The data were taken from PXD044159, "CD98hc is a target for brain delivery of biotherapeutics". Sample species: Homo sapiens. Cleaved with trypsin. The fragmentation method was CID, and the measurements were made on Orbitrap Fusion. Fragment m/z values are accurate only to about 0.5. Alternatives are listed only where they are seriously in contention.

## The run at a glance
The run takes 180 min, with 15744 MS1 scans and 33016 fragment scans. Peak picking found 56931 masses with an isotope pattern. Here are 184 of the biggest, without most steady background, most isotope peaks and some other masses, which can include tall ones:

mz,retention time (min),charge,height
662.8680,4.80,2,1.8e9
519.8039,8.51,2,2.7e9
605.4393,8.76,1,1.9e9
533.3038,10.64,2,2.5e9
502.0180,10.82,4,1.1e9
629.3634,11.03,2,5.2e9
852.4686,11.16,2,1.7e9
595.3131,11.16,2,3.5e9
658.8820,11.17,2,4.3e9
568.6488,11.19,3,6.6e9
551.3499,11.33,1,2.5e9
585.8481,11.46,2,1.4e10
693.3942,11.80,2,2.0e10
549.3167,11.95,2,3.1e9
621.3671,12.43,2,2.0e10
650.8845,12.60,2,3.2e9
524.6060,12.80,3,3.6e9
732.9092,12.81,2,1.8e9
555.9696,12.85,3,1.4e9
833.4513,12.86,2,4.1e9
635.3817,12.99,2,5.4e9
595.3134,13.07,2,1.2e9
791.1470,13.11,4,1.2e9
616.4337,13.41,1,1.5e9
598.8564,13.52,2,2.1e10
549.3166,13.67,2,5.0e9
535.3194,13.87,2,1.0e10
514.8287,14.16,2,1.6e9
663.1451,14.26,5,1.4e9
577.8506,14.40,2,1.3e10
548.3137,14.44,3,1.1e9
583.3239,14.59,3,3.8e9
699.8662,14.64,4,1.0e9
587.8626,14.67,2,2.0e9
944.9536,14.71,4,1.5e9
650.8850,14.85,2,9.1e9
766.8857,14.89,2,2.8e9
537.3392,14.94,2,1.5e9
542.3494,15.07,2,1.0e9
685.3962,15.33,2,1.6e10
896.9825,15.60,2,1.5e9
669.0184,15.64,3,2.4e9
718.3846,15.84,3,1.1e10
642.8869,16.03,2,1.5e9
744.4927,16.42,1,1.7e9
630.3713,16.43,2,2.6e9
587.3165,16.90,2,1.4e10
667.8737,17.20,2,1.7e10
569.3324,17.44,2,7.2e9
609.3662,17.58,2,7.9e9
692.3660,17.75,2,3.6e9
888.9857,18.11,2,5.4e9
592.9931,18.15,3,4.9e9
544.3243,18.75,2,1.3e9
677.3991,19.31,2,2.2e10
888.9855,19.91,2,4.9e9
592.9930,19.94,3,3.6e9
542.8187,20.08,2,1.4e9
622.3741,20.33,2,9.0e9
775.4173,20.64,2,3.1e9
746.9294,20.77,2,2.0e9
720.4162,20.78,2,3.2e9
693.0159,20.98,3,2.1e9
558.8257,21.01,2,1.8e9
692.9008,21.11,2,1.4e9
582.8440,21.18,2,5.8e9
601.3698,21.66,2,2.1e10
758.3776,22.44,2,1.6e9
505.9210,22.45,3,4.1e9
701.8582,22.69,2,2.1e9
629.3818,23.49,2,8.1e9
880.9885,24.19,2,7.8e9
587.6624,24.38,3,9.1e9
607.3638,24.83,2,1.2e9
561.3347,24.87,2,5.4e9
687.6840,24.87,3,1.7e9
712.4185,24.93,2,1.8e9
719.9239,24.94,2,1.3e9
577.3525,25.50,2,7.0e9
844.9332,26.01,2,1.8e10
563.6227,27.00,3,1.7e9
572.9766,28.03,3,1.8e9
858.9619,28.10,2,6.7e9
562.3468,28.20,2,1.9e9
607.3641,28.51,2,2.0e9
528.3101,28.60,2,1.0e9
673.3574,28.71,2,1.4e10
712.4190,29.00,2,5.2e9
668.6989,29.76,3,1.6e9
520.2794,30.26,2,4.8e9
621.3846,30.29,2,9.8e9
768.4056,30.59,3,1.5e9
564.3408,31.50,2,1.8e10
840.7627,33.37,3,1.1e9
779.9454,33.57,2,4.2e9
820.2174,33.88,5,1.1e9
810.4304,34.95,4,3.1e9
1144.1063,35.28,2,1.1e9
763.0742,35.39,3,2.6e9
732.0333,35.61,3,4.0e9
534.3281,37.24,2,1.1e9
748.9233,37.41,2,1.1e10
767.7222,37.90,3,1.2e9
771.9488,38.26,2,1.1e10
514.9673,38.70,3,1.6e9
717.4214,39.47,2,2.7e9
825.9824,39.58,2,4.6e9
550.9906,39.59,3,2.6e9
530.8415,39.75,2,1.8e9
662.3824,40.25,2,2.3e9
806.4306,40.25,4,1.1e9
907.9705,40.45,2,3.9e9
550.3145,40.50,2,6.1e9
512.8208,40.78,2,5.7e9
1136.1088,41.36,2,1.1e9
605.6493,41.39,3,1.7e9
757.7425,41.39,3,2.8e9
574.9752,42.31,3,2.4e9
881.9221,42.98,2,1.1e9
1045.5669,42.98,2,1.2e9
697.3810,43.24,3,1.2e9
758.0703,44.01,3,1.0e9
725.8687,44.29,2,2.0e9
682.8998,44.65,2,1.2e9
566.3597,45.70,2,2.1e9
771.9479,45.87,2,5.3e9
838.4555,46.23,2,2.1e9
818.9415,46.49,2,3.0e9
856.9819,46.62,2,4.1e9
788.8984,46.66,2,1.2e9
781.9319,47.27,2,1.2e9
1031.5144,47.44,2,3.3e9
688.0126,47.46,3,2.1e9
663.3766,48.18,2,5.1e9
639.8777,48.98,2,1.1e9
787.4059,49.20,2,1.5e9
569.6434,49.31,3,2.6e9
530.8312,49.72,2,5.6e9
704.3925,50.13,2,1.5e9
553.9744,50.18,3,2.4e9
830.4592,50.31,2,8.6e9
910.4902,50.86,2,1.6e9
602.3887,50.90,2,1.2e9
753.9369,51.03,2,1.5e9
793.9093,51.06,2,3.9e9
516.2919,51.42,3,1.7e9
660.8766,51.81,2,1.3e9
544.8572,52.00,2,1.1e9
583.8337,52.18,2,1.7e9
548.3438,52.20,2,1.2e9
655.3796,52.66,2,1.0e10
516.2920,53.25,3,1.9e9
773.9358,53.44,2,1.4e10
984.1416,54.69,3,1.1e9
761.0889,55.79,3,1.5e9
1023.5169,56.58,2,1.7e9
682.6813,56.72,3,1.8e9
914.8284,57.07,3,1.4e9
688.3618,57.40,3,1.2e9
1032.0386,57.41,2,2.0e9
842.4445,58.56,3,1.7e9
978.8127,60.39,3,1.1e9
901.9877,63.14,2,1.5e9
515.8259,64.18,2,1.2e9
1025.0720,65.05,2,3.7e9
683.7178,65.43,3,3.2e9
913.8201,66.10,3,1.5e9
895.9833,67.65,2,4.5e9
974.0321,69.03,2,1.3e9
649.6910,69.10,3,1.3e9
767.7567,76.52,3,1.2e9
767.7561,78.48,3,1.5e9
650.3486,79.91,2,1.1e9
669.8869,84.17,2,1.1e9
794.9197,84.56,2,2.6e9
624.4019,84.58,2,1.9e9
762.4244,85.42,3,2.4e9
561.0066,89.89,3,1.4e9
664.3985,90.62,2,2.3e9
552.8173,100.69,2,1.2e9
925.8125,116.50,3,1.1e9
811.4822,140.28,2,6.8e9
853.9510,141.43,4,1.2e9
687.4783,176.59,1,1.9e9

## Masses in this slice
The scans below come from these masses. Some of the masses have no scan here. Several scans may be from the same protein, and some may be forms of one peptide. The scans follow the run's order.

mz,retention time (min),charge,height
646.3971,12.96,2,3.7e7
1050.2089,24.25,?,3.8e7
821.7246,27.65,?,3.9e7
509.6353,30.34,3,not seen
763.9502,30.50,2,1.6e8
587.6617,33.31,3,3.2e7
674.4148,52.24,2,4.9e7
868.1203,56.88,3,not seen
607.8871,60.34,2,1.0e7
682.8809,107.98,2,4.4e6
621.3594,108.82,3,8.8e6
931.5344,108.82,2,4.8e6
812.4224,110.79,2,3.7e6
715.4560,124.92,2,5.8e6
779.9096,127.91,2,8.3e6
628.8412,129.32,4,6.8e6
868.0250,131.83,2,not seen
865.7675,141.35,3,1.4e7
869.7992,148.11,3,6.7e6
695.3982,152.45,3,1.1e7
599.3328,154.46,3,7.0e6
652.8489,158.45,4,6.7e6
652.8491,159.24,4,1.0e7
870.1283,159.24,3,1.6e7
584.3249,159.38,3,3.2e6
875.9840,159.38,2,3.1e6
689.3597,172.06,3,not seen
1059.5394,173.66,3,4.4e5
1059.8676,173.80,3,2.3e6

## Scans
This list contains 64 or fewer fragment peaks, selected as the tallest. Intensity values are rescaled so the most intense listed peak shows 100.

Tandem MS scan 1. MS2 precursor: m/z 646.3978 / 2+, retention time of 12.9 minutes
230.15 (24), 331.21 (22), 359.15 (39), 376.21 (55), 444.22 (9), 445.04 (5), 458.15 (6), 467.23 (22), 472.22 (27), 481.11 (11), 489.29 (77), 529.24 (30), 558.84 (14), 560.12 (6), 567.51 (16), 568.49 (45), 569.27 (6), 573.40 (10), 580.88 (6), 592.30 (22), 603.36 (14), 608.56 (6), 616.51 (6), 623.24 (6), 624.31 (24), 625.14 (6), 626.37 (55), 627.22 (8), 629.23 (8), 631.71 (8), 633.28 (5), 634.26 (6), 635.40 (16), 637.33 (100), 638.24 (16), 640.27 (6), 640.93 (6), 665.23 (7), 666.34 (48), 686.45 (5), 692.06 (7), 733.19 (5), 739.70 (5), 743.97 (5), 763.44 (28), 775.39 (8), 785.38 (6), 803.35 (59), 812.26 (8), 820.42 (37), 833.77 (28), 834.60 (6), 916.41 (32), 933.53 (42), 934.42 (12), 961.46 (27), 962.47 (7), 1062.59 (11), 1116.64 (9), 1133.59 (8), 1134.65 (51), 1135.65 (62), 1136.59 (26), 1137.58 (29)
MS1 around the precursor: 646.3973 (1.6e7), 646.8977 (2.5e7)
Matched peaks:
y1 +K[TMT6plex] 376.21
y2 +L 489.29
y3 +H 626.37
y4 +H 763.44
y5 +G 820.42
y6 +I 933.53
y6++ 467.23
b1 +[TMT6plex]-E 359.15
b2 +I 472.22
b3 +G 529.24
b4 +H 666.34
b5 +H 803.35
b6 +L 916.41
b5-H2O 785.38
a1 331.21
a2 444.22
a5 775.39
parent-H2O++ 637.33
y3 isotope 627.22
y6 isotope 934.42
First choice: [TMT6plex]-EIGHHLK[TMT6plex]
Certainty: high, 99%
Lower-ranked matches: nothing close

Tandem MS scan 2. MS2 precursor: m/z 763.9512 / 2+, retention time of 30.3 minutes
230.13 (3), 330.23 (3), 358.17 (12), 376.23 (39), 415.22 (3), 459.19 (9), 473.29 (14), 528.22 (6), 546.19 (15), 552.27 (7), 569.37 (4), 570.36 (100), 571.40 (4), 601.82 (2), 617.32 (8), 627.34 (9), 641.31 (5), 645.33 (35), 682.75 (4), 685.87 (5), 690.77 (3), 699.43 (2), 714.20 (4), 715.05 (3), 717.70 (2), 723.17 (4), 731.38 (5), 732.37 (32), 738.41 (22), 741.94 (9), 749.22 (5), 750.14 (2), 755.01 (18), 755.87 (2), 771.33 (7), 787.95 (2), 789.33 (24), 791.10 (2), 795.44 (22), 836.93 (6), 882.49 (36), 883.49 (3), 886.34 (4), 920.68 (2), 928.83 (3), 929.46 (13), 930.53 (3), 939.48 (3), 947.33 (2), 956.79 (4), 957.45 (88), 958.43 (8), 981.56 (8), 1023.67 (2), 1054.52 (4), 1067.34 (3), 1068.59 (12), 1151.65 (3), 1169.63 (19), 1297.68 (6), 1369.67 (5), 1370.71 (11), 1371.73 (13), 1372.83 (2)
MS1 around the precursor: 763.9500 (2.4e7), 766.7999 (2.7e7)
Matched peaks:
y1 +K[TMT6plex] 376.23
y2 +P 473.29
y3 +P 570.36
y4 +A 641.31
y5 +P 738.41
y6 +G 795.44
y7 +S 882.49
y8 +V 981.56
y9 +S 1068.59
y10 +T 1169.63
b1 +[TMT6plex]-Q 358.17
b2 +T 459.19
b3 +S 546.19
b4 +V 645.33
b5 +S 732.37
b6 +G 789.33
b7 +P 886.34
b8 +A 957.45
b9 +P 1054.52
y3-H2O 552.27
b3-H2O 528.22
b4-H2O 627.34
b6-H2O 771.33
b8-H2O 939.48
a1 330.23
a4 617.32
a8 929.46
parent-H2O++ 755.01
y3 isotope 571.40
y7 isotope 883.49
b8 isotope 958.43
First choice: [TMT6plex]-QTSVSGPAPPK[TMT6plex]
Certainty: high, 99%
Lower-ranked matches: nothing close

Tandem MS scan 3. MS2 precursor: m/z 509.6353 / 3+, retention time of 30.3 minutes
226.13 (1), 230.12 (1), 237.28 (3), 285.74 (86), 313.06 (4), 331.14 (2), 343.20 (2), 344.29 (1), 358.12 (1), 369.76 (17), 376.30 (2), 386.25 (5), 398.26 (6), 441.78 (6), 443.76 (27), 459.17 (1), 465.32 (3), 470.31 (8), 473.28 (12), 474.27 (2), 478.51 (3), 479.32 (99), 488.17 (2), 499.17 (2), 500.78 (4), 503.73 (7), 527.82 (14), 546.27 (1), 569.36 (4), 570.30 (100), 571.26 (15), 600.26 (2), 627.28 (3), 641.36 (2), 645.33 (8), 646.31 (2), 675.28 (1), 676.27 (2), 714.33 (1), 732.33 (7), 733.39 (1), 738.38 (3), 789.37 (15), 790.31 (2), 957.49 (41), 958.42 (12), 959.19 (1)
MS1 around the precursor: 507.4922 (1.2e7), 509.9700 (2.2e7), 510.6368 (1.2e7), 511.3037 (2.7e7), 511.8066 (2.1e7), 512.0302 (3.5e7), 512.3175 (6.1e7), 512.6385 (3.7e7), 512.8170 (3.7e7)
Same neutral mass as scan 2, in a different charge state and at about the same time. Recurring here: that scan's b5, b6, b8, y1, y2, y3, y4 and y5.
Matched peaks:
y1 +K[TMT6plex] 376.30
y2 +P 473.28
y2++ 237.28
y3 +P 570.30
y3++ 285.74
y4 +A 641.36
y5 +P 738.38
y5++ 369.76
y6++ +G 398.26
y7++ +S 441.78
b3 +[TMT6plex]-QTS 546.27
b4 +V 645.33
b5 +S 732.33
b6 +G 789.37
b7++ +P 443.76
b8 +A 957.49
b8++ 479.32
b9++ +P 527.82
b4-H2O 627.28
b6-H2O++ 386.25
b8-H2O++ 470.31
parent-H2O+++ 503.73
y2 isotope 474.27
y3 isotope 571.26
b4 isotope 646.31
b5 isotope 733.39
b6 isotope 790.31
b8 isotope 958.42
First choice: [TMT6plex]-QTSVSGPAPPK[TMT6plex]
Certainty: high, 98%
Lower-ranked matches: nothing close

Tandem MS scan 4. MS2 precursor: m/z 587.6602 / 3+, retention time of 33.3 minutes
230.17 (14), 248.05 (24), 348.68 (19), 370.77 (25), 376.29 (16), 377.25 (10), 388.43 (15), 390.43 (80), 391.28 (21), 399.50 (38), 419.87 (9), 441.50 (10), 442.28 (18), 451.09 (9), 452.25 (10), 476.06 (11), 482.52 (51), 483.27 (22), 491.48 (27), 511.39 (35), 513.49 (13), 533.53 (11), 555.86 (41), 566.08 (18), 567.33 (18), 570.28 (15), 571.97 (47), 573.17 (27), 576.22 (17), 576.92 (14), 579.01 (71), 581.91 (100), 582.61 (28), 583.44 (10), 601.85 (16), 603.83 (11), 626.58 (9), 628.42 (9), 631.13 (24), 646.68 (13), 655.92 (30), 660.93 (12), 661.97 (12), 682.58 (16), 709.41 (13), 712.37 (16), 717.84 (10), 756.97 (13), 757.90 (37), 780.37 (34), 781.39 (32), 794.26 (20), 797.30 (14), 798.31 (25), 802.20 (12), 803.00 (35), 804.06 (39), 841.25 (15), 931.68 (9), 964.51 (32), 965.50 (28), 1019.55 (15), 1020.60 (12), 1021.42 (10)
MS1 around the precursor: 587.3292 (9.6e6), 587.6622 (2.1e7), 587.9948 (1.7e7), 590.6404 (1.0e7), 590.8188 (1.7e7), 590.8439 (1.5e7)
Matched peaks:
y4 442.28
y8 780.37
y10 +PS 964.51
y11++ +T 533.53
b3 +[TMT6plex]-GSH 511.39
b5++ +GQ 348.68
b6 +T 797.30
b6++ 399.50
b8++ +PS 491.48
b11++ +PGA 603.83
b15++ 794.26
y10++ or b8-H2O++ 482.52
parent-H2O+++ 581.91
First choice: [TMT6plex]-GSHGQTPSPGALPLGR
Certainty: fairly high, 90%
Lower-ranked matches: nothing close

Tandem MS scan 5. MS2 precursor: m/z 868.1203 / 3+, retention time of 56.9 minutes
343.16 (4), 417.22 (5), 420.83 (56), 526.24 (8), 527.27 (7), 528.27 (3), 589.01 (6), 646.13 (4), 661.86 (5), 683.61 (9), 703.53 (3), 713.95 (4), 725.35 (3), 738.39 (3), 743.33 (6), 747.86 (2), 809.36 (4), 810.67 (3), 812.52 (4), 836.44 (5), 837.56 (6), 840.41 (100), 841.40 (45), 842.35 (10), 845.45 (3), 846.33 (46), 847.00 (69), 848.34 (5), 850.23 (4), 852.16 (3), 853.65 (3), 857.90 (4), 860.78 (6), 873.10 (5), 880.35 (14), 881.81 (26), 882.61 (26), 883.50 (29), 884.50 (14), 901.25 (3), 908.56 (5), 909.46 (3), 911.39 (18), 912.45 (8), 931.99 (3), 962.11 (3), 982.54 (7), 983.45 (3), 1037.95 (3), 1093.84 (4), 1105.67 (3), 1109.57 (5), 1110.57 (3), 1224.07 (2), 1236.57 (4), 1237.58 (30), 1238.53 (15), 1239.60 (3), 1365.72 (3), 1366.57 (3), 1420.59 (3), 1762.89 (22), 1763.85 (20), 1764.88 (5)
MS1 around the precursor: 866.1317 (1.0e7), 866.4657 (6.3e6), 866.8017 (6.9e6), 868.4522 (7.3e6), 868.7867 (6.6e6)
Matched peaks:
y4 417.22
y7 +PTQ 743.33
y8 +P 840.41
y8++ 420.83
y9 +A 911.39
y10 +A 982.54
y14 1365.72
y14++ 683.61
y15++ +Q 747.86
b6 812.52
b7 +A 883.50
b9 +PQ[Deamidated] 1109.57
b10 +Q 1237.58
b12++ +PA 703.53
b15++ +SQA 846.33
b16 +A 1762.89
b16++ 881.81
b15-H2O++ 837.56
b16-H2O++ 873.10
y8 isotope 841.40
b7 isotope 884.50
y9 isotope 912.45
y10 isotope 983.45
b10 isotope 1238.53
y14 isotope 1366.57
b16 isotope 1763.85
First choice: [TMT6plex]-LPSPTSAPQ[Deamidated]QPASQAAPPTQGQGR
Certainty: medium, 75%
Lower-ranked matches: [TMT6plex]-LPSPTSAPQQ[Deamidated]PASQAAPPTQGQGR (very low, 25%)

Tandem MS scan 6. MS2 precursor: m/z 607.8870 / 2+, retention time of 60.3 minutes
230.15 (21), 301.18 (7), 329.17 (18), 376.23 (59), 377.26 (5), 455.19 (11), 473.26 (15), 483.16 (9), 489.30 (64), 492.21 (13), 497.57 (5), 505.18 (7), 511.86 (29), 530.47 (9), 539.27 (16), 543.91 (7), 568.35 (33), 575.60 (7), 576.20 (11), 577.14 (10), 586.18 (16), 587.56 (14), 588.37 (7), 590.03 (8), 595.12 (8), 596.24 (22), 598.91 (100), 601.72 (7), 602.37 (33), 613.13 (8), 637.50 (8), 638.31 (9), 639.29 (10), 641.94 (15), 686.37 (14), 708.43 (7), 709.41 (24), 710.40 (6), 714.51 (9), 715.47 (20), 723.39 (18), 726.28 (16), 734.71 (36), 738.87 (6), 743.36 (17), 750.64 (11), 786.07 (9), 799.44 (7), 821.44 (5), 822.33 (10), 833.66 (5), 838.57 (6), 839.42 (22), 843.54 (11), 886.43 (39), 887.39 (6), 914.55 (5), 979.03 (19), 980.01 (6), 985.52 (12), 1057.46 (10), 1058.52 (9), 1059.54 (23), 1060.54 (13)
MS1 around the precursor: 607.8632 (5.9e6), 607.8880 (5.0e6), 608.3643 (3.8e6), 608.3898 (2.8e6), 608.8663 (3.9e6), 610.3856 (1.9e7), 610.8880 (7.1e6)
Matched peaks:
y1 +K[TMT6plex] 376.23
y2 +L 489.30
y3 +I 602.37
y4 +L 715.47
y5 +Q 843.54
y6 +A 914.55
y7 +A 985.52
y8++ +T 543.91
b2 +QT 230.15
b3 +A 301.18
b7 726.28
b8 +L 839.42
b5-NH3 483.16
b6-H2O 595.12
b6-NH3 596.24
b7-H2O 708.43
b7-NH3 709.41
b8-H2O 821.44
b8-NH3 822.33
parent-H2O++ 598.91
y1 isotope 377.26
b7-NH3 isotope 710.40
First choice: QTAAQLILK[TMT6plex]
Certainty: high, 99%
Lower-ranked matches: nothing close

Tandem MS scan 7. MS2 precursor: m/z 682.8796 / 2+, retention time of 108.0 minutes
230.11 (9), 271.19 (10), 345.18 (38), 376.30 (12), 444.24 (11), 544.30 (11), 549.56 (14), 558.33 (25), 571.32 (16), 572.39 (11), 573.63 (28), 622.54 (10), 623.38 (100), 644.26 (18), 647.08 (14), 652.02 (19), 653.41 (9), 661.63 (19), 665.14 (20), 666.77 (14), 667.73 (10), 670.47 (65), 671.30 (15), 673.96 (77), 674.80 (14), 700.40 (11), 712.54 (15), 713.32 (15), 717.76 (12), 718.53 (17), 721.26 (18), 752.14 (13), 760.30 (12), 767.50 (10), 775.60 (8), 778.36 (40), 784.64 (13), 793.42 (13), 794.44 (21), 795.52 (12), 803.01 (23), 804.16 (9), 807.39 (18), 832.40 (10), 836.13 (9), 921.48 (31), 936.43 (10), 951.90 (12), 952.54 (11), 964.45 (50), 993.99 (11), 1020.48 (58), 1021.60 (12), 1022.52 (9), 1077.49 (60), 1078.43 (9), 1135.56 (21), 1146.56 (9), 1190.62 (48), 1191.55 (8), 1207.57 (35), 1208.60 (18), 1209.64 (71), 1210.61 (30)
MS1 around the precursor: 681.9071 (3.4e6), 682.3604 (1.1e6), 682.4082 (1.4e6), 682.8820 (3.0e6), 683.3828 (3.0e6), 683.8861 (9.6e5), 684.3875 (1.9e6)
Matched peaks:
y5 644.26
y6 +Y 807.39
y7 +N 921.48
y8 +V 1020.48
b1 +[TMT6plex]-D 345.18
b2 +V 444.24
b3 +N 558.33
b4 +Y 721.26
b5 +G 778.36
b6 +W 964.45
b7 +I 1077.49
b8 +I 1190.62
y2-NH3 271.19
b5-H2O 760.30
a6 936.43
parent-H2O++ 673.96
y8 isotope 1021.60
b7 isotope 1078.43
b8 isotope 1191.55
First choice: [TMT6plex]-DVNYGWIIR
Certainty: high, 99%
Lower-ranked matches: nothing close

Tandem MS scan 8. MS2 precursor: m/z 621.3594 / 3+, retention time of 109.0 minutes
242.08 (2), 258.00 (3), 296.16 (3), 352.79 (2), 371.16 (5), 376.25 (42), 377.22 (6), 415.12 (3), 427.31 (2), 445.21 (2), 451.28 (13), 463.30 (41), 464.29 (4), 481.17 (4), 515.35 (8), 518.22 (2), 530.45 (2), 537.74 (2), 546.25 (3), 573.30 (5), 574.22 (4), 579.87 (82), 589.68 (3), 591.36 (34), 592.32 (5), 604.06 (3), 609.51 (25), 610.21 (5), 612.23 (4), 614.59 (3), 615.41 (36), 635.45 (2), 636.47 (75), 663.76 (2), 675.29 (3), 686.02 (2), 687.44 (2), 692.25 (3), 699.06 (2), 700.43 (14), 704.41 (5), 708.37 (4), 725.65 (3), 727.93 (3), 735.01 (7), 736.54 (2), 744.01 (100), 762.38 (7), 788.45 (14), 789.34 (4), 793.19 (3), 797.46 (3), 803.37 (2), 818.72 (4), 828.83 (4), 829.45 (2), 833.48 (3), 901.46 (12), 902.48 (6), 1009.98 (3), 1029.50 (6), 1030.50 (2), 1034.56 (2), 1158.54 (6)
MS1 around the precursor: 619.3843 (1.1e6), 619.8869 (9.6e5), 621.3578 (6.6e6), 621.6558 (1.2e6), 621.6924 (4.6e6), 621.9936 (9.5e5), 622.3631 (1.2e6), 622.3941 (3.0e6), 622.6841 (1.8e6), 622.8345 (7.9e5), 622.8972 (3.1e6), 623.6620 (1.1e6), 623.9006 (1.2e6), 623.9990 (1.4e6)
Matched peaks:
y1 +K[TMT6plex] 376.25
y2 +S 463.30
y3 +Q 591.36
y4 +L 704.41
y5 +E 833.48
b2 +[TMT6plex]-QS 445.21
b3 +T 546.25
b4 +E 675.29
b5 +I 788.45
b6 +L 901.46
b6++ 451.28
b7 +Q 1029.50
b7++ 515.35
b8 +E 1158.54
b8++ 579.87
b9++ +L 636.47
b11++ +QS 744.01
y3-H2O 573.30
y4-NH3 687.44
b10++ or y10-H2O++ 700.43
parent-H2O+++ 615.41
y1 isotope 377.22
y2 isotope 464.29
y3 isotope 592.32
b5 isotope 789.34
b6 isotope 902.48
b7 isotope 1030.50
First choice: [TMT6plex]-QSTEILQELQSK[TMT6plex]
Certainty: high, 99%
Lower-ranked matches: nothing close

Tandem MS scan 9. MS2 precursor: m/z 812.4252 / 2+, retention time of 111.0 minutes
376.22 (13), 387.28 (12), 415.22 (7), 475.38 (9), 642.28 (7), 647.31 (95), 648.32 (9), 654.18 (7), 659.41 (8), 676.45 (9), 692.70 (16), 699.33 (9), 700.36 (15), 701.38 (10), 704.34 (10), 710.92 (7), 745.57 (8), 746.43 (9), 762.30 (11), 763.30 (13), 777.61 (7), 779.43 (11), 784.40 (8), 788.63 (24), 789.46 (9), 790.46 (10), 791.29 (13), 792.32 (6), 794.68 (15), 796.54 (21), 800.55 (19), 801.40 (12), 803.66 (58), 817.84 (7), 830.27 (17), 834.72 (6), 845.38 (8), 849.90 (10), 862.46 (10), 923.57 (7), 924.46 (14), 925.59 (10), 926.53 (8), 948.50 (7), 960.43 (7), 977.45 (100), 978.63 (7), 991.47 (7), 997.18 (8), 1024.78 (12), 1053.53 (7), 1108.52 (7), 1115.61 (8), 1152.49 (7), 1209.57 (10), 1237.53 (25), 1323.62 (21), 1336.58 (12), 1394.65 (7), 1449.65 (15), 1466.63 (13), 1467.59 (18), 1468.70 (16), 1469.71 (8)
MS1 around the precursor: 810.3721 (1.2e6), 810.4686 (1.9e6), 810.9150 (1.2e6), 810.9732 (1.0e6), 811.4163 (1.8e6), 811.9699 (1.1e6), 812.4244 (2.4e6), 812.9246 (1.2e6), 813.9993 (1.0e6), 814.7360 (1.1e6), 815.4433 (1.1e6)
Matched peaks:
y3 +VLR 387.28
y5 +ME 647.31
y6 +D 762.30
y8 +SV 948.50
y10 +GF 1152.49
y11 +G 1209.57
y12 +N 1323.62
b2 +[TMT6plex]-AN 415.22
b5 +GGF 676.45
b6 +S 763.30
b7 +V 862.46
b8 +D 977.45
b9 +M 1108.52
b10 +E 1237.53
b11 +V 1336.58
b12 +L 1449.65
b5-NH3 659.41
b7-NH3 845.38
b8-NH3 960.43
parent-H2O++ 803.66
b8 isotope 978.63
First choice: [TMT6plex]-ANGGFSVDMEVLR
Certainty: high, 99%
Lower-ranked matches: nothing close

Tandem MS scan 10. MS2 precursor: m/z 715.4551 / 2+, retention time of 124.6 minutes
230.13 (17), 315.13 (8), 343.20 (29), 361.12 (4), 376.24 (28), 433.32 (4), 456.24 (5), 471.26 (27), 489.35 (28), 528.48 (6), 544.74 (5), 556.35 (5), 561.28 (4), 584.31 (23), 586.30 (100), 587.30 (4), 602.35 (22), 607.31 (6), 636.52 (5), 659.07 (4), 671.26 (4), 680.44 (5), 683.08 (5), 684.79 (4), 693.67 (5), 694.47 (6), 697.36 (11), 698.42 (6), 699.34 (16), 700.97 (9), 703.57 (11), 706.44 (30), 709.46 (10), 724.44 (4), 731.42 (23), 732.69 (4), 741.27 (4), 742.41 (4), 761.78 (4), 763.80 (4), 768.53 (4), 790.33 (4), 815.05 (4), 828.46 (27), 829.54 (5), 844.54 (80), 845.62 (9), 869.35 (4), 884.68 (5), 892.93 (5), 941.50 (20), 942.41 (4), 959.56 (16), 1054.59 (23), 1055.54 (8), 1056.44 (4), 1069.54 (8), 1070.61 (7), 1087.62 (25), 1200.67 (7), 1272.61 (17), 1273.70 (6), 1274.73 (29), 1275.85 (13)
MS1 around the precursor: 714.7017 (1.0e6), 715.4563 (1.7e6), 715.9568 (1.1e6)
Matched peaks:
y1 +K[TMT6plex] 376.24
y2 +L 489.35
y3 +I 602.35
y4 +E 731.42
y5 +I 844.54
y6 +D 959.56
y7 +Q 1087.62
b1 +[TMT6plex]-I 343.20
b2 +Q 471.26
b3 +D 586.30
b4 +I 699.34
b5 +E 828.46
b6 +I 941.50
b7 +L 1054.59
y3-H2O 584.31
y7-H2O 1069.54
a1 315.13
parent-H2O++ 706.44
b3 isotope 587.30
b5 isotope 829.54
y5 isotope 845.62
b6 isotope 942.41
b7 isotope 1055.54
First choice: [TMT6plex]-IQDIEILK[TMT6plex]
Certainty: high, 99%
Lower-ranked matches: nothing close

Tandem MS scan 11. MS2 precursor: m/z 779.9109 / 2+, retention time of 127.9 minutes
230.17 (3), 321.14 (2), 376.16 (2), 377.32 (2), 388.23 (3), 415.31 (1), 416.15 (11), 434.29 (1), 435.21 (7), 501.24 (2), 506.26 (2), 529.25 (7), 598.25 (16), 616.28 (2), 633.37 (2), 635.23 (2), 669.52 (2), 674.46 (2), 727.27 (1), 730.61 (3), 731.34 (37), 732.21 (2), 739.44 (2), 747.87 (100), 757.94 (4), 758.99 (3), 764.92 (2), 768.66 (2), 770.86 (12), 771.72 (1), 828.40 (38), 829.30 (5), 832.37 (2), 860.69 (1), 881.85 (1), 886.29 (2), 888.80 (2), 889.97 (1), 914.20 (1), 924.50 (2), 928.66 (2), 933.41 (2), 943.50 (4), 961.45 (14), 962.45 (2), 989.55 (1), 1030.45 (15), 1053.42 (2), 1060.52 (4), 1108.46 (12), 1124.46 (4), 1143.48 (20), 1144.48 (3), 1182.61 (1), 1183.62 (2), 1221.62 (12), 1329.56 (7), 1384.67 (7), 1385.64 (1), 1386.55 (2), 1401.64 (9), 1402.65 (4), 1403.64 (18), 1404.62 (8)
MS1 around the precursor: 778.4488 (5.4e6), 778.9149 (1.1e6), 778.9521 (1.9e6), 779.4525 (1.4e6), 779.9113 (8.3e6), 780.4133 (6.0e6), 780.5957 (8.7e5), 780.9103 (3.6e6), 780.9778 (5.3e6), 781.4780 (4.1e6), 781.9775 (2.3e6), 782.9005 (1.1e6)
Matched peaks:
y4 598.25
y6 +TE 828.40
y8 +SD 1030.45
y9 +I 1143.48
b1 +[TMT6plex]-W 416.15
b2 +I 529.25
b3 +S 616.28
b4 +D 731.34
b5 +T 832.37
b6 +E 961.45
b7 +F 1108.46
b8 +I 1221.62
b9 +Y 1384.67
a1 388.23
parent-H2O++ 770.86
b4 isotope 732.21
y6 isotope 829.30
b6 isotope 962.45
y9 isotope 1144.48
b9 isotope 1385.64
First choice: [TMT6plex]-WISDTEFIYR
Certainty: high, 99%
Lower-ranked matches: nothing close

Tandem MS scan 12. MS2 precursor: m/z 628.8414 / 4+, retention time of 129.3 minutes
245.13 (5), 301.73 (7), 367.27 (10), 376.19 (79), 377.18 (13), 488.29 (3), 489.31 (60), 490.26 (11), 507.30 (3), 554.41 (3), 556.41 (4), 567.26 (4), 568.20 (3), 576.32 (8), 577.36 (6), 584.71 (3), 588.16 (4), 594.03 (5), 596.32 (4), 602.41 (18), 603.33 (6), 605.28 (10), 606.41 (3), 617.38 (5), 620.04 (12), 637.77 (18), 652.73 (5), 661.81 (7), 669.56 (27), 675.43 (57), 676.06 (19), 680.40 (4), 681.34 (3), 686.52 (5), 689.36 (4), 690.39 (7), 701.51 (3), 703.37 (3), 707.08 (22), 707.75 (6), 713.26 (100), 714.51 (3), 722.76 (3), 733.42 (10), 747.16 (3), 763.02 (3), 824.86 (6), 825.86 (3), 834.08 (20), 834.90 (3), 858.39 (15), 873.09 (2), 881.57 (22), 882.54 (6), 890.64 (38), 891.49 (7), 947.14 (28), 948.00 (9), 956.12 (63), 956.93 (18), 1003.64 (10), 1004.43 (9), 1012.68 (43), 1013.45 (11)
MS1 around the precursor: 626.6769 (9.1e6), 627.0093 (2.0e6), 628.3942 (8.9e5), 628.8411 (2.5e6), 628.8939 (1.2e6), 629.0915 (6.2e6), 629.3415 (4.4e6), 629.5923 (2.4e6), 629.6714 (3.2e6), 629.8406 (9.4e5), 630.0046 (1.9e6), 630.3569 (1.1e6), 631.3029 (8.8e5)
Matched peaks:
y1 +K[TMT6plex] 376.19
y2 +I 489.31
y2++ 245.13
y3 +L 602.41
y3++ 301.73
y4 +M 733.42
y4++ 367.27
b11++ 605.28
b12++ +L 661.81
b15++ +DND 834.08
b16++ +I 890.64
b17++ +M 956.12
b18++ +L 1012.68
b16-H2O++ 881.57
b17-H2O++ 947.14
b18-H2O++ 1003.64
y1 isotope 377.18
y2 isotope 490.26
y3 isotope 603.33
First choice: IITHPNFNGNTLDNDIMLIK[TMT6plex]
Certainty: high, 99%
Lower-ranked matches: nothing close

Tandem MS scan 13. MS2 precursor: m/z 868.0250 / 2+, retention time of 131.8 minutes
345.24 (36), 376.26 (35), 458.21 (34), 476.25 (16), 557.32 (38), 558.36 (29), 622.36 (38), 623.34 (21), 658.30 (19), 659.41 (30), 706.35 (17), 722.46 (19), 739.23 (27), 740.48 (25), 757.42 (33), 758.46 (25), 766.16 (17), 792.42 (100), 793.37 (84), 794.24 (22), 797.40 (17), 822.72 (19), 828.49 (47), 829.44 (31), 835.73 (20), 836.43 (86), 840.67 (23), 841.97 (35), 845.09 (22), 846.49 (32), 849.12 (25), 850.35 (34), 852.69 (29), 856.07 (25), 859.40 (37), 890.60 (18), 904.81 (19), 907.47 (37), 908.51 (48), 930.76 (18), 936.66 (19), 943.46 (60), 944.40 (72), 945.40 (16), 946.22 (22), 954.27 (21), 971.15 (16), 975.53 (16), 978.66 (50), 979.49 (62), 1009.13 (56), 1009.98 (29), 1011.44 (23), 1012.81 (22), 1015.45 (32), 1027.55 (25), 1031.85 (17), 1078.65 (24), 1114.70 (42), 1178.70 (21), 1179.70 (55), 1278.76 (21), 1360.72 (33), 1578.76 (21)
Matched peaks:
y1 +K[TMT6plex] 376.26
y3 +FV 622.36
y5 +AV 792.42
y6 +N[Deamidated] 907.47
y7 +A 978.66
y9 +TV 1178.70
b1 +[TMT6plex]-D 345.24
b2 +I 458.21
b3 +V 557.32
b4 +T 658.30
b5 +V 757.42
b6 +A 828.49
b7 +N[Deamidated] 943.46
y3 isotope 623.34
b6 isotope 829.44
First choice: [TMT6plex]-DIVTVAN[Deamidated]AVFVK[TMT6plex]
Certainty: fairly high, 95%
Lower-ranked matches: nothing close

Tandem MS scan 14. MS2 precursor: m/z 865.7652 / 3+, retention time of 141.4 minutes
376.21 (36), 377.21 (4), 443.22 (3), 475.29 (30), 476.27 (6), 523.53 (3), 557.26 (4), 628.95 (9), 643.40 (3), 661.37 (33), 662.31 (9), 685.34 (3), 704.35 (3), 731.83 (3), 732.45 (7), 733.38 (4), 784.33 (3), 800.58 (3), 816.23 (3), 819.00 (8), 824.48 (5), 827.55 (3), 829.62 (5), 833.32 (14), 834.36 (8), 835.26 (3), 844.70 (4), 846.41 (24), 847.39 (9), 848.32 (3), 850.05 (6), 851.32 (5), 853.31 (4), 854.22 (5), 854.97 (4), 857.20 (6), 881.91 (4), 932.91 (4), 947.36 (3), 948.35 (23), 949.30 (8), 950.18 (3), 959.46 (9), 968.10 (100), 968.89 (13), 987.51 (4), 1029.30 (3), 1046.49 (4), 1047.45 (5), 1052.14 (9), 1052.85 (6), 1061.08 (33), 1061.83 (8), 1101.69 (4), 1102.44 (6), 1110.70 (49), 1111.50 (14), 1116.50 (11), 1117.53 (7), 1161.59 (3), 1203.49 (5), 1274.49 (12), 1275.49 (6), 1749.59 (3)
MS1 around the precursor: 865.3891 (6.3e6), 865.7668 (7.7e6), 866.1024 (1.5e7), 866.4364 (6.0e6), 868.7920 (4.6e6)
Matched peaks:
y1 +K[TMT6plex] 376.21
y2 +V 475.29
y3 +W 661.37
y4 +A 732.45
y5 +N 846.41
y6 +I 959.46
y7 +S 1046.49
y8 +D 1161.59
y13++ 824.48
y14++ +D 881.91
b2 +[TMT6plex]-NV 443.22
b3 +N 557.26
b4 +F 704.35
b5 +E 833.32
b6 +D 948.35
b8 +PA 1116.50
b9 +S 1203.49
b10 +A 1274.49
b13++ +C[Carbamidomethyl]DS 819.00
b14 +I 1749.59
b16++ +NA 968.10
b17++ +W 1061.08
b18++ +V 1110.70
y3-H2O 643.40
b10-H2O++ 628.95
b17-H2O++ 1052.14
y1 isotope 377.21
y2 isotope 476.27
y3 isotope 662.31
y4 isotope 733.38
b5 isotope 834.36
y5 isotope 847.39
b6 isotope 949.30
b10 isotope 1275.49
First choice: [TMT6plex]-NVNFEDPASAC[Carbamidomethyl]DSINAWVK[TMT6plex]
Certainty: high, 99%
Lower-ranked matches: nothing close

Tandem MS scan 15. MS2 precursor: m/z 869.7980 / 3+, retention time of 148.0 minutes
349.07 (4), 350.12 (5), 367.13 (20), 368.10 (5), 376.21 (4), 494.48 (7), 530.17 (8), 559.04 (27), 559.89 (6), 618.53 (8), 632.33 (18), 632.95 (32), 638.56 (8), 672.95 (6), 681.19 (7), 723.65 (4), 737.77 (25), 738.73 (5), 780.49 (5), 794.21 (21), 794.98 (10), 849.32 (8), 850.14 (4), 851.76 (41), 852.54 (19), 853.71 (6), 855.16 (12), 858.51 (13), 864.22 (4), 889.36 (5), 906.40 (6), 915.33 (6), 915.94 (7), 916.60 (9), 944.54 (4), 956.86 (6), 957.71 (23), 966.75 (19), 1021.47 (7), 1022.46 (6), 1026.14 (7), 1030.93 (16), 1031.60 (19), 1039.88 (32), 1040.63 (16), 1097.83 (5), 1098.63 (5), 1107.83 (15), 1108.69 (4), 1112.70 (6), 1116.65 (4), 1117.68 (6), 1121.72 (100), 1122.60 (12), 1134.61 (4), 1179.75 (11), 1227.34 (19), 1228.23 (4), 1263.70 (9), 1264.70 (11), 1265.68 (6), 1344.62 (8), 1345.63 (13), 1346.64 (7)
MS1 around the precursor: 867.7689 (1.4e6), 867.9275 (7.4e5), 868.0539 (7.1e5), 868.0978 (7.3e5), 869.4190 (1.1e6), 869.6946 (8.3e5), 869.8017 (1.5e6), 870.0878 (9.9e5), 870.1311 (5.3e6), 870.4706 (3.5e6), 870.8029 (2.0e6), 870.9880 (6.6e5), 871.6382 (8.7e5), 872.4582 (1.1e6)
Matched peaks:
y3 +PNH 367.13
y4 +Y 530.17
y7 +QTF 906.40
y8 +D 1021.47
y9 +I 1134.61
y11 +PL 1344.62
y11++ 672.95
b4 858.51
b5++ +E 494.48
b6 +E 1116.65
b7 +F 1263.70
b7++ 632.33
b10++ +PLI 794.21
b11++ +D 851.76
b14++ +QTF 1039.88
y3-H2O 349.07
y3-NH3 350.12
y7-NH3 889.36
b6++ or y9-H2O++ 559.04
b14-H2O++ or b14-NH3++ 1030.93
y3 isotope 368.10
y8 isotope 1022.46
First choice: [TMT6plex]-K[TMT6plex]LGTEEFPLIDQTFYPNH
Certainty: high, 99%
Lower-ranked matches: nothing close

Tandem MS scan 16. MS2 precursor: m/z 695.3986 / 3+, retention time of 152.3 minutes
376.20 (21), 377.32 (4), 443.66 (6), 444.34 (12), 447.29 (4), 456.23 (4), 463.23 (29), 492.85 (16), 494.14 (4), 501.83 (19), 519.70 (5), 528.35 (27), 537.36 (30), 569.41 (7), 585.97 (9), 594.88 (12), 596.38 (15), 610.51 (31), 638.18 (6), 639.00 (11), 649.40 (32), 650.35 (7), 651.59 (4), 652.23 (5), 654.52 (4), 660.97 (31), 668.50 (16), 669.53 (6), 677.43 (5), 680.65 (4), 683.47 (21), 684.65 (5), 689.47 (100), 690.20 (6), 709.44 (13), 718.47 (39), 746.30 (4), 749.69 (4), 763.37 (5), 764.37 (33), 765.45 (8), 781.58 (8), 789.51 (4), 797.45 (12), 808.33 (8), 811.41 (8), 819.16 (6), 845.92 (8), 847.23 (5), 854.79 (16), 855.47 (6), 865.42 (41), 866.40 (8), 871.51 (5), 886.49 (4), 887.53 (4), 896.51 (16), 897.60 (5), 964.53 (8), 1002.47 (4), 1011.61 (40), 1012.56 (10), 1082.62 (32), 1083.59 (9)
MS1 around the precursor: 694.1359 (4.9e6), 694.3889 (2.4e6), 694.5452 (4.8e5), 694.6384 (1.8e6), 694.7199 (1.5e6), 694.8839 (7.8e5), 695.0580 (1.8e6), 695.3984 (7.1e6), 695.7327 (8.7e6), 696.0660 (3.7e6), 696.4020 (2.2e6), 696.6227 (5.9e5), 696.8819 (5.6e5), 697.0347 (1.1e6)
Matched peaks:
y1 +K[TMT6plex] 376.20
y2 +S 463.23
y3 +W 649.40
y4 +D 764.37
y5 +T 865.42
y6 +H 1002.47
y6++ 501.83
y7++ +A 537.36
y8++ +D 594.88
y13++ 871.51
b2 +[TMT6plex]-IL 456.23
b3 +L 569.41
b4 +V 668.50
b5 +I 781.58
b6 +D 896.51
b7 +D 1011.61
b8 +A 1082.62
b9++ +H 610.51
b10++ +T 660.97
b11++ +D 718.47
b12++ +W 811.41
b13++ +S 854.79
y7-H2O++ 528.35
y8-H2O++ 585.97
b13-H2O++ 845.92
parent-H2O+++ 689.47
y1 isotope 377.32
b4 isotope 669.53
y4 isotope 765.45
y5 isotope 866.40
b6 isotope 897.60
b7 isotope 1012.56
b8 isotope 1083.59
First choice: [TMT6plex]-ILLVIDDAHTDWSK[TMT6plex]
Certainty: high, 99%
Lower-ranked matches: nothing close

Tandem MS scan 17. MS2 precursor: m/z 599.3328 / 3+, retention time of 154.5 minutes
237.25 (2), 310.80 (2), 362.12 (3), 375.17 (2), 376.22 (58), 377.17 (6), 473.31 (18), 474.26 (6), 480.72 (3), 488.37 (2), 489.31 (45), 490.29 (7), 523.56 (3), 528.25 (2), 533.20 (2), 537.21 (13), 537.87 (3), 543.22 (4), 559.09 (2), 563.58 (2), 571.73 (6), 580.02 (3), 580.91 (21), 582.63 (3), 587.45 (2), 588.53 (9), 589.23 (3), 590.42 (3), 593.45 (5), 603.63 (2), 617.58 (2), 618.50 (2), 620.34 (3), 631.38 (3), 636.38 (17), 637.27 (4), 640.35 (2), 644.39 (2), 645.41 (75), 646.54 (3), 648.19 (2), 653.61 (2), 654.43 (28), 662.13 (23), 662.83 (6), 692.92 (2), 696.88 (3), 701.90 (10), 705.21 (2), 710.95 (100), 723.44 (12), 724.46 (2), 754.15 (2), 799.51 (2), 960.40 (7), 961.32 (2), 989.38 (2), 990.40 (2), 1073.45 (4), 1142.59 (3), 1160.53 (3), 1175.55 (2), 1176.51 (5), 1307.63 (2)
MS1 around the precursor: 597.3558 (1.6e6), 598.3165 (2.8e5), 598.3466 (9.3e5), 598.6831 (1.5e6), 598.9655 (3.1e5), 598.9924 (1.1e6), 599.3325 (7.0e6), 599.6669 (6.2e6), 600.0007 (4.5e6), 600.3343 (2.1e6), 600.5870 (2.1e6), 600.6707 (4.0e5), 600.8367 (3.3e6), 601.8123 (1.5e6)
Matched peaks:
y1 +K[TMT6plex] 376.22
y2 +L 489.31
y9++ 662.13
b2 +[TMT6plex]-DQ 473.31
b8 1176.51
b9 +M 1307.63
b9++ 654.43
b10++ +L 710.95
b9-H2O++ 645.41
b10-H2O++ 701.90
b8++ or y8++ 588.53
y1 isotope 377.17
b2 isotope 474.26
y2 isotope 490.29
First choice: [TMT6plex]-DQM[Oxidation]EAVRTMLK[TMT6plex]
Certainty: fairly high, 95%
Lower-ranked matches: nothing close

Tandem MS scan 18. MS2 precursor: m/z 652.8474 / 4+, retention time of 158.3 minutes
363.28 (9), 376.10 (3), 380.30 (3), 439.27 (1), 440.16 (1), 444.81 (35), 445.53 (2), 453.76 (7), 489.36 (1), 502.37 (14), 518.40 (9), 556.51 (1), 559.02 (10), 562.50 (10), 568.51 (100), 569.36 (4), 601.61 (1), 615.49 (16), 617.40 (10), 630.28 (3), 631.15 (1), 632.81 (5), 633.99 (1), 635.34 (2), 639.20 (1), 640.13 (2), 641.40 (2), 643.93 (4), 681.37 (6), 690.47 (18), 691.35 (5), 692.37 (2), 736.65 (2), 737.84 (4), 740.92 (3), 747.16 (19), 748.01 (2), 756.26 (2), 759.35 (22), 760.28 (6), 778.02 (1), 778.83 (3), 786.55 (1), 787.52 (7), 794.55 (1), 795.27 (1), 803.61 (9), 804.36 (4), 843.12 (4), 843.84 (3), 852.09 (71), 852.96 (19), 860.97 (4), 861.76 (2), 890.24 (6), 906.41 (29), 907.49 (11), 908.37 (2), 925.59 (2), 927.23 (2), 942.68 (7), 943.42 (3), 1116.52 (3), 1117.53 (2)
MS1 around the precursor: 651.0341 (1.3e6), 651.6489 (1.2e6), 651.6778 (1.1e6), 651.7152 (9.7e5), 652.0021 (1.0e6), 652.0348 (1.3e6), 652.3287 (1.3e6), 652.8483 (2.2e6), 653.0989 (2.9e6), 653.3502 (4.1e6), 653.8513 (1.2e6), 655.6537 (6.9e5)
Matched peaks:
y1 +K[TMT6plex] 376.10
y4++ +PN[Deamidated]H 363.28
y5++ +Y 444.81
y6++ +F 518.40
y8++ +QT 632.81
y9++ +D 690.47
y10++ +I 747.16
y11++ +L 803.61
y12++ +P 852.09
y12+++ 568.51
y13+++ +F 617.40
b4 630.28
b5 +E 759.35
b6 +F 906.41
b7++ +P 502.37
b8 +L 1116.52
b8++ 559.02
b9++ +I 615.49
b12++ +DQT 787.52
b13++ +F 860.97
b14++ +Y 942.68
y12-H2O+++ 562.50
b4 isotope 631.15
b5 isotope 760.28
b6 isotope 907.49
b8 isotope 1117.53
First choice: [TMT6plex]-LGTEEFPLIDQTFYPN[Deamidated]HK[TMT6plex]
Certainty: fairly high, 90%
Lower-ranked matches: nothing close

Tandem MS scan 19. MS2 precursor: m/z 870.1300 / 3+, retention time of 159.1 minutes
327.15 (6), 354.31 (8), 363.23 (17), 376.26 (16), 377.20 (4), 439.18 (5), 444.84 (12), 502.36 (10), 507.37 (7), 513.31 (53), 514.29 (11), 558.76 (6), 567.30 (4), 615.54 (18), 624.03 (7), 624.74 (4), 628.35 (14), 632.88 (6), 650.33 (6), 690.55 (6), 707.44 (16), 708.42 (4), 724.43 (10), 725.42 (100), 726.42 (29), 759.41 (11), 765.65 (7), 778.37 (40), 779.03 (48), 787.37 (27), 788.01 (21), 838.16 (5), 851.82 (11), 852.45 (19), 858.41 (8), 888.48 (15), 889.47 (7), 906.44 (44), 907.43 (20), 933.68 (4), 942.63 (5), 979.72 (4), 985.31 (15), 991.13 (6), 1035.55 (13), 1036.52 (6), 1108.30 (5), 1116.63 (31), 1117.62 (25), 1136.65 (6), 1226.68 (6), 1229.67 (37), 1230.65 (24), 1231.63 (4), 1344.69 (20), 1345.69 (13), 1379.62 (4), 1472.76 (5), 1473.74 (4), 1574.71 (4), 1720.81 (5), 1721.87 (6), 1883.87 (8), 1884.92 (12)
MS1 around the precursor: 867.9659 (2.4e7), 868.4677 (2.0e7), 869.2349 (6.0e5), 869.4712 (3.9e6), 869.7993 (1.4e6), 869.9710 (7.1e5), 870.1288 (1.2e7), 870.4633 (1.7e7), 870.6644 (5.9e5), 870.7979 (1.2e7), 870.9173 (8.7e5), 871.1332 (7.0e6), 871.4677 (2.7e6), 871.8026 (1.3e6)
Same neutral mass as scan 18, in a different charge state. Shared peaks include scan 18's b9++, b12++, b14++, y1, y4++, y5++, y8++ and y9++.
Matched peaks:
y1 +K[TMT6plex] 376.26
y2 +H 513.31
y3 +N[Deamidated] 628.35
y4 +P 725.42
y4++ 363.23
y5 +Y 888.48
y5++ 444.84
y6 +F 1035.55
y7 +T 1136.65
y8++ +Q 632.88
y9 +D 1379.62
y9++ 690.55
b5 759.41
b6 +F 906.44
b7++ +P 502.36
b8 +L 1116.63
b8++ 558.76
b9 +I 1229.67
b9++ 615.54
b10 +D 1344.69
b11 +Q 1472.76
b12++ +T 787.37
b13 +F 1720.81
b14 +Y 1883.87
b14++ 942.63
b15++ +P 991.13
y4-H2O 707.44
b12-H2O++ 778.37
b14-H2O++ 933.68
y12++ or b13-H2O++ 851.82
y1 isotope 377.20
y2 isotope 514.29
y4 isotope 726.42
y5 isotope 889.47
b6 isotope 907.43
y6 isotope 1036.52
b8 isotope 1117.62
b9 isotope 1230.65
b10 isotope 1345.69
b11 isotope 1473.74
b13 isotope 1721.87
b14 isotope 1884.92
First choice: [TMT6plex]-LGTEEFPLIDQTFYPN[Deamidated]HK[TMT6plex]
Certainty: high, 98%
Lower-ranked matches: nothing close

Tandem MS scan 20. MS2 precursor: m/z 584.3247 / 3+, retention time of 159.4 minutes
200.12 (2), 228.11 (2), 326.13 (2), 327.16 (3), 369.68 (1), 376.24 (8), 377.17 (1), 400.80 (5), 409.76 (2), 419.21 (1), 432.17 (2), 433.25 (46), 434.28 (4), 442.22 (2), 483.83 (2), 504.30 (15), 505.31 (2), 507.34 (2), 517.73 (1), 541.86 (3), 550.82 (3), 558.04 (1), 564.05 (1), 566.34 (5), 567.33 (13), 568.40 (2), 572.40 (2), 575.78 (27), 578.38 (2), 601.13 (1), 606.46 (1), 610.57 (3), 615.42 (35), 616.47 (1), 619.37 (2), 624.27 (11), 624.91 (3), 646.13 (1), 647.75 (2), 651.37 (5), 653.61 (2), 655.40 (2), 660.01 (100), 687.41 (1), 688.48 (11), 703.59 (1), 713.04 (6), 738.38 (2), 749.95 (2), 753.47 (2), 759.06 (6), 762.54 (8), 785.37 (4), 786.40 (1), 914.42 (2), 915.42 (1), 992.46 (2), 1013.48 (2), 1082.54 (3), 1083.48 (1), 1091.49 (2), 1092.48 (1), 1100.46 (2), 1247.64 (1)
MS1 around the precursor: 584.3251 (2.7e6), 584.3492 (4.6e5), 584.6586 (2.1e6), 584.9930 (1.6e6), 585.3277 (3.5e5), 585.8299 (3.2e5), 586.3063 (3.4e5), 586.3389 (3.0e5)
Matched peaks:
y1 +K[TMT6plex] 376.24
y2 +G 433.25
y3 +A 504.30
y4 +F 651.37
y5 +S 738.38
y7++ +EV 483.83
y10++ +PFV 655.40
y11++ +D 713.04
y12++ +V 762.54
b3 +NLV 327.16
b7 785.37
b8 +E 914.42
b9 +V 1013.48
b9++ 507.34
b10++ +S 550.82
b11 +F 1247.64
b11++ 624.27
b12++ +A 660.01
b13++ +G 688.48
b10-H2O 1082.54
b10-H2O++ 541.86
b11-H2O++ 615.42
parent-H2O+++ 578.38
y1 isotope 377.17
y2 isotope 434.28
y3 isotope 505.31
b7 isotope 786.40
b8 isotope 915.42
First choice: NLVDPFVEVSFAGK[TMT6plex]
Certainty: high, 99%
Lower-ranked matches: nothing close

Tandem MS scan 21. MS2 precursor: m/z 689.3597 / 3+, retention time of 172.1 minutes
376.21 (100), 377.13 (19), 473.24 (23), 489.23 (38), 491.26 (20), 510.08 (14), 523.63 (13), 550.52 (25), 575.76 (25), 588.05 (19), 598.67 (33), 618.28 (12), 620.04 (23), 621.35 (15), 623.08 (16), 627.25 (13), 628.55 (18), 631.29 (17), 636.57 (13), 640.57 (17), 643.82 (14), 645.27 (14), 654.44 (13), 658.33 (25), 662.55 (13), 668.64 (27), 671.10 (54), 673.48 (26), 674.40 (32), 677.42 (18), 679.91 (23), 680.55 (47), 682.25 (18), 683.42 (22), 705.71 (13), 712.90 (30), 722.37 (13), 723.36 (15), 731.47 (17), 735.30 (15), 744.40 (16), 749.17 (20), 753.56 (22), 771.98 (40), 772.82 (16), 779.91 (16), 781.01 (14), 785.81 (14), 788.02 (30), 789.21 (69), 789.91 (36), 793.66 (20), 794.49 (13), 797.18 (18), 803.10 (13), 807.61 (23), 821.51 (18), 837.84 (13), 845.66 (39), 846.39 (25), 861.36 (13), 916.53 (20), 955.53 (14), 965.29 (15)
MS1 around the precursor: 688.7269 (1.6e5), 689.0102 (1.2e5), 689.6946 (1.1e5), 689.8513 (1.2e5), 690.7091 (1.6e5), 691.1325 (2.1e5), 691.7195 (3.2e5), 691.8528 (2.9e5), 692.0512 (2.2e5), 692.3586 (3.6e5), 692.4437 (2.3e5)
Matched peaks: -
First choice: unassigned

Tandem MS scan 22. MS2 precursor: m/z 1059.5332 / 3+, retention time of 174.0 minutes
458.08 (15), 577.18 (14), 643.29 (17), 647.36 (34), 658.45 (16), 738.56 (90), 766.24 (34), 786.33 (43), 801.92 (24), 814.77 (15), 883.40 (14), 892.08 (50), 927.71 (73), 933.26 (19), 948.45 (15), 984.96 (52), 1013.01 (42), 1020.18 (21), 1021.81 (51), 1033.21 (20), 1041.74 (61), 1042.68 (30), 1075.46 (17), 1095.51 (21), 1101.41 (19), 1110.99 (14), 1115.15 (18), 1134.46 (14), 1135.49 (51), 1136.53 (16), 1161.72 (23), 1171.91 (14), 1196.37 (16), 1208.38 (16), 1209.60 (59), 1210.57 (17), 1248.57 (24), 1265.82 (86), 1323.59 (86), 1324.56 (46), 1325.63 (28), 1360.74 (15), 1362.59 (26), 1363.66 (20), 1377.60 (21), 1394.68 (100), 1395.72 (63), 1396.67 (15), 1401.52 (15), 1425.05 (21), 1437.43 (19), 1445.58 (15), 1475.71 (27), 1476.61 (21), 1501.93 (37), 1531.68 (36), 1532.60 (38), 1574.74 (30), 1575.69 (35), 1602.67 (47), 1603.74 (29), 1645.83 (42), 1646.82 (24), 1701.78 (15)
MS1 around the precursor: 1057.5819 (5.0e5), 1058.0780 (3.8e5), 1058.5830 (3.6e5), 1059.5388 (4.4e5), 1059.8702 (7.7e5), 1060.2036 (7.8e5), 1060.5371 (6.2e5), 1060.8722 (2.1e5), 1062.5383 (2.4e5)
Against scan 9, the neutral mass is about 1552.74 Da heavier. Recurring here: scan 9's y5, y8, y11 and y12.
Matched peaks:
y5 647.36
y8 +SVD 948.45
y9 +F 1095.51
y11 +GG 1209.60
y12 +N 1323.59
y13 +A 1394.68
y14 +H 1531.68
y14++ 766.24
y15 +A 1602.67
y15++ 801.92
y16 +V 1701.78
y19++ +LNL 1021.81
y22++ +FSD 1196.37
y26++ 1425.05
b5 786.33
b8 +FSD 1135.49
b9 +L 1248.57
b10 +N 1362.59
b11 +L 1475.71
b12 +V 1574.74
b13 +A 1645.83
b14++ +H 892.08
b15++ +A 927.71
b16++ +N 984.96
b17++ +G 1013.01
b18++ +G 1041.74
b19++ +F 1115.15
b21++ +SV 1208.38
b22++ +D 1265.82
b25++ +MEV 1445.58
b26++ +L 1501.93
y10-H2O 1134.46
y13-NH3 1377.60
b14-NH3++ or b14-H2O++ 883.40
b8 isotope 1136.53
y11 isotope 1210.57
y12 isotope 1324.56
b10 isotope 1363.66
b11 isotope 1476.61
y14 isotope 1532.60
b12 isotope 1575.69
y15 isotope 1603.74
b13 isotope 1646.82
First choice: [TMT6plex]-VEQAEFSDLNLVAHANGGFSVDMEVLR
Certainty: high, 99%
Lower-ranked matches: nothing close

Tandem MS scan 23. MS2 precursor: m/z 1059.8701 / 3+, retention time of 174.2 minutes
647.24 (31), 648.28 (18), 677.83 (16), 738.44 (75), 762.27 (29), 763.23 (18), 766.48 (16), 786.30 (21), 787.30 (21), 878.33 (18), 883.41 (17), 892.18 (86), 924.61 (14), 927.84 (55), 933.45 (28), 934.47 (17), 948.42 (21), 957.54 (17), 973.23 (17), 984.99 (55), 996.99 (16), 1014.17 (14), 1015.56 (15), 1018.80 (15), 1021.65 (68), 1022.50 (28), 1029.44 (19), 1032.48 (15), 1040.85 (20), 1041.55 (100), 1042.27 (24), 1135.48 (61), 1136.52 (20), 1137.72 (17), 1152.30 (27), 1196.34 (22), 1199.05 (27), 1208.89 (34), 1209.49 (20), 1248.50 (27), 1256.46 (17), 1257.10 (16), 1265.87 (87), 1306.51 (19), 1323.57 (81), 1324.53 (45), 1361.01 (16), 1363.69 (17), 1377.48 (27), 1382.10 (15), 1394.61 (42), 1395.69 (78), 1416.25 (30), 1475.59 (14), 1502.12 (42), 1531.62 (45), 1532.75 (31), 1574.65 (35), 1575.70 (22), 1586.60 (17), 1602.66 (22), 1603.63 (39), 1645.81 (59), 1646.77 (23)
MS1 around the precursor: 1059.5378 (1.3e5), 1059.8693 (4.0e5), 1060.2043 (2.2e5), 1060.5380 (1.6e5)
Matched peaks:
y5 647.24
y6 +D 762.27
y8 +SV 948.42
y11 +GGF 1209.49
y12 +N 1323.57
y13 +A 1394.61
y14 +H 1531.62
y14++ 766.48
y15 +A 1602.66
y19++ 1021.65
y22++ +FSD 1196.34
b5 786.30
b6 +F 933.45
b8 +SD 1135.48
b9 +L 1248.50
b11 +NL 1475.59
b12 +V 1574.65
b13 +A 1645.81
b14++ +H 892.18
b15++ +A 927.84
b16++ +N 984.99
b18++ +GG 1041.55
b22++ 1265.87
b24++ +ME 1395.69
b26++ +VL 1502.12
y12-NH3 1306.51
b18-H2O++ 1032.48
b21-H2O++ 1199.05
y6 isotope 763.23
b6 isotope 934.47
b8 isotope 1136.52
y12 isotope 1324.53
y14 isotope 1532.75
b12 isotope 1575.70
b13 isotope 1646.77
First choice: [TMT6plex]-VEQAEFSDLNLVAHANGGFSVDMEVLR with an M+1 precursor
Certainty: fairly high, 85%
Lower-ranked matches: other (very low, 15%)

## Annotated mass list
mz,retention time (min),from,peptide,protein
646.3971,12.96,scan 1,[TMT6plex]-EIGHHLK[TMT6plex],SH3GL3
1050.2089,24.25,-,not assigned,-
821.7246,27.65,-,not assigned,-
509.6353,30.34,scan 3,[TMT6plex]-QTSVSGPAPPK[TMT6plex],SYN1
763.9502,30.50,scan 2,[TMT6plex]-QTSVSGPAPPK[TMT6plex],SYN1
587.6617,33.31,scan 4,[TMT6plex]-GSHGQTPSPGALPLGR,SYN1
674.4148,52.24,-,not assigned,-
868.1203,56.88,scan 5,[TMT6plex]-LPSPTSAPQ[Deamidated]QPASQAAPPTQGQGR (site uncertain),SYN1
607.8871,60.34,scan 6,QTAAQLILK[TMT6plex],MACROH2A1
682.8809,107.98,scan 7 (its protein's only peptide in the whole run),[TMT6plex]-DVNYGWIIR,MT-CYB (rests on one peptide)
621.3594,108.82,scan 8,[TMT6plex]-QSTEILQELQSK[TMT6plex],SH3GL3
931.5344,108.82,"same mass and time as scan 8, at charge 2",[TMT6plex]-QSTEILQELQSK[TMT6plex],SH3GL3
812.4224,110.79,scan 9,[TMT6plex]-ANGGFSVDMEVLR,SYN1
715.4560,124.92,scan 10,[TMT6plex]-IQDIEILK[TMT6plex],LGI1
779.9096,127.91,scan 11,[TMT6plex]-WISDTEFIYR,DPP6
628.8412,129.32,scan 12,IITHPNFNGNTLDNDIMLIK[TMT6plex],"Trypsin (P00761) of Sus scrofa, a contaminant"
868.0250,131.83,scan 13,[TMT6plex]-DIVTVAN[Deamidated]AVFVK[TMT6plex],SERPINE2
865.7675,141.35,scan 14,[TMT6plex]-NVNFEDPASAC[Carbamidomethyl]DSINAWVK[TMT6plex],SERPINE2
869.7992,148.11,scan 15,[TMT6plex]-K[TMT6plex]LGTEEFPLIDQTFYPNH,SYN1
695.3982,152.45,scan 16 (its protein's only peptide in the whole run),[TMT6plex]-ILLVIDDAHTDWSK[TMT6plex],SYN3 (rests on one peptide)
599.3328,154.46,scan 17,[TMT6plex]-DQM[Oxidation]EAVRTMLK[TMT6plex],DPP6
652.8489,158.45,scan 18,[TMT6plex]-LGTEEFPLIDQTFYPN[Deamidated]HK[TMT6plex],SYN1
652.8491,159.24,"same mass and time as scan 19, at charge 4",[TMT6plex]-LGTEEFPLIDQTFYPN[Deamidated]HK[TMT6plex],SYN1
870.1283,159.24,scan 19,[TMT6plex]-LGTEEFPLIDQTFYPN[Deamidated]HK[TMT6plex],SYN1
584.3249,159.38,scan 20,NLVDPFVEVSFAGK[TMT6plex],MYOF (or a close relative)
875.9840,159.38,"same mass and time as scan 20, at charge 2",NLVDPFVEVSFAGK[TMT6plex],MYOF (or a close relative)
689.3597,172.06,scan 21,not assigned,-
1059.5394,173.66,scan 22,[TMT6plex]-VEQAEFSDLNLVAHANGGFSVDMEVLR,SYN1
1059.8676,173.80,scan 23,[TMT6plex]-VEQAEFSDLNLVAHANGGFSVDMEVLR with an M+1 precursor,SYN1

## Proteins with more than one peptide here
- Scans 1 and 8: 2 peptides of Endophilin-A3 (SH3GL3, Q99963). These scans cover residues 153-159 and 228-239 of its 347 residues.
- Scans 2, 3, 4, 5, 9, 15, 18, 19, 22 and 23: 7 peptides of Synapsin-1 (SYN1, P17600). These scans cover residues 143-169, 238-256, 431-446, 508-531 and 566-576 of its 705 residues.
- Scans 11 and 17: 2 peptides of A-type potassium channel modulatory protein DPP6 (DPP6, P42658). These scans cover residues 150-159 and 687-697 of its 865 residues.
- Scans 13 and 14: 2 peptides of Glia-derived nexin (SERPINE2, P07093). These scans cover residues 106-117 and 140-158 of its 398 residues.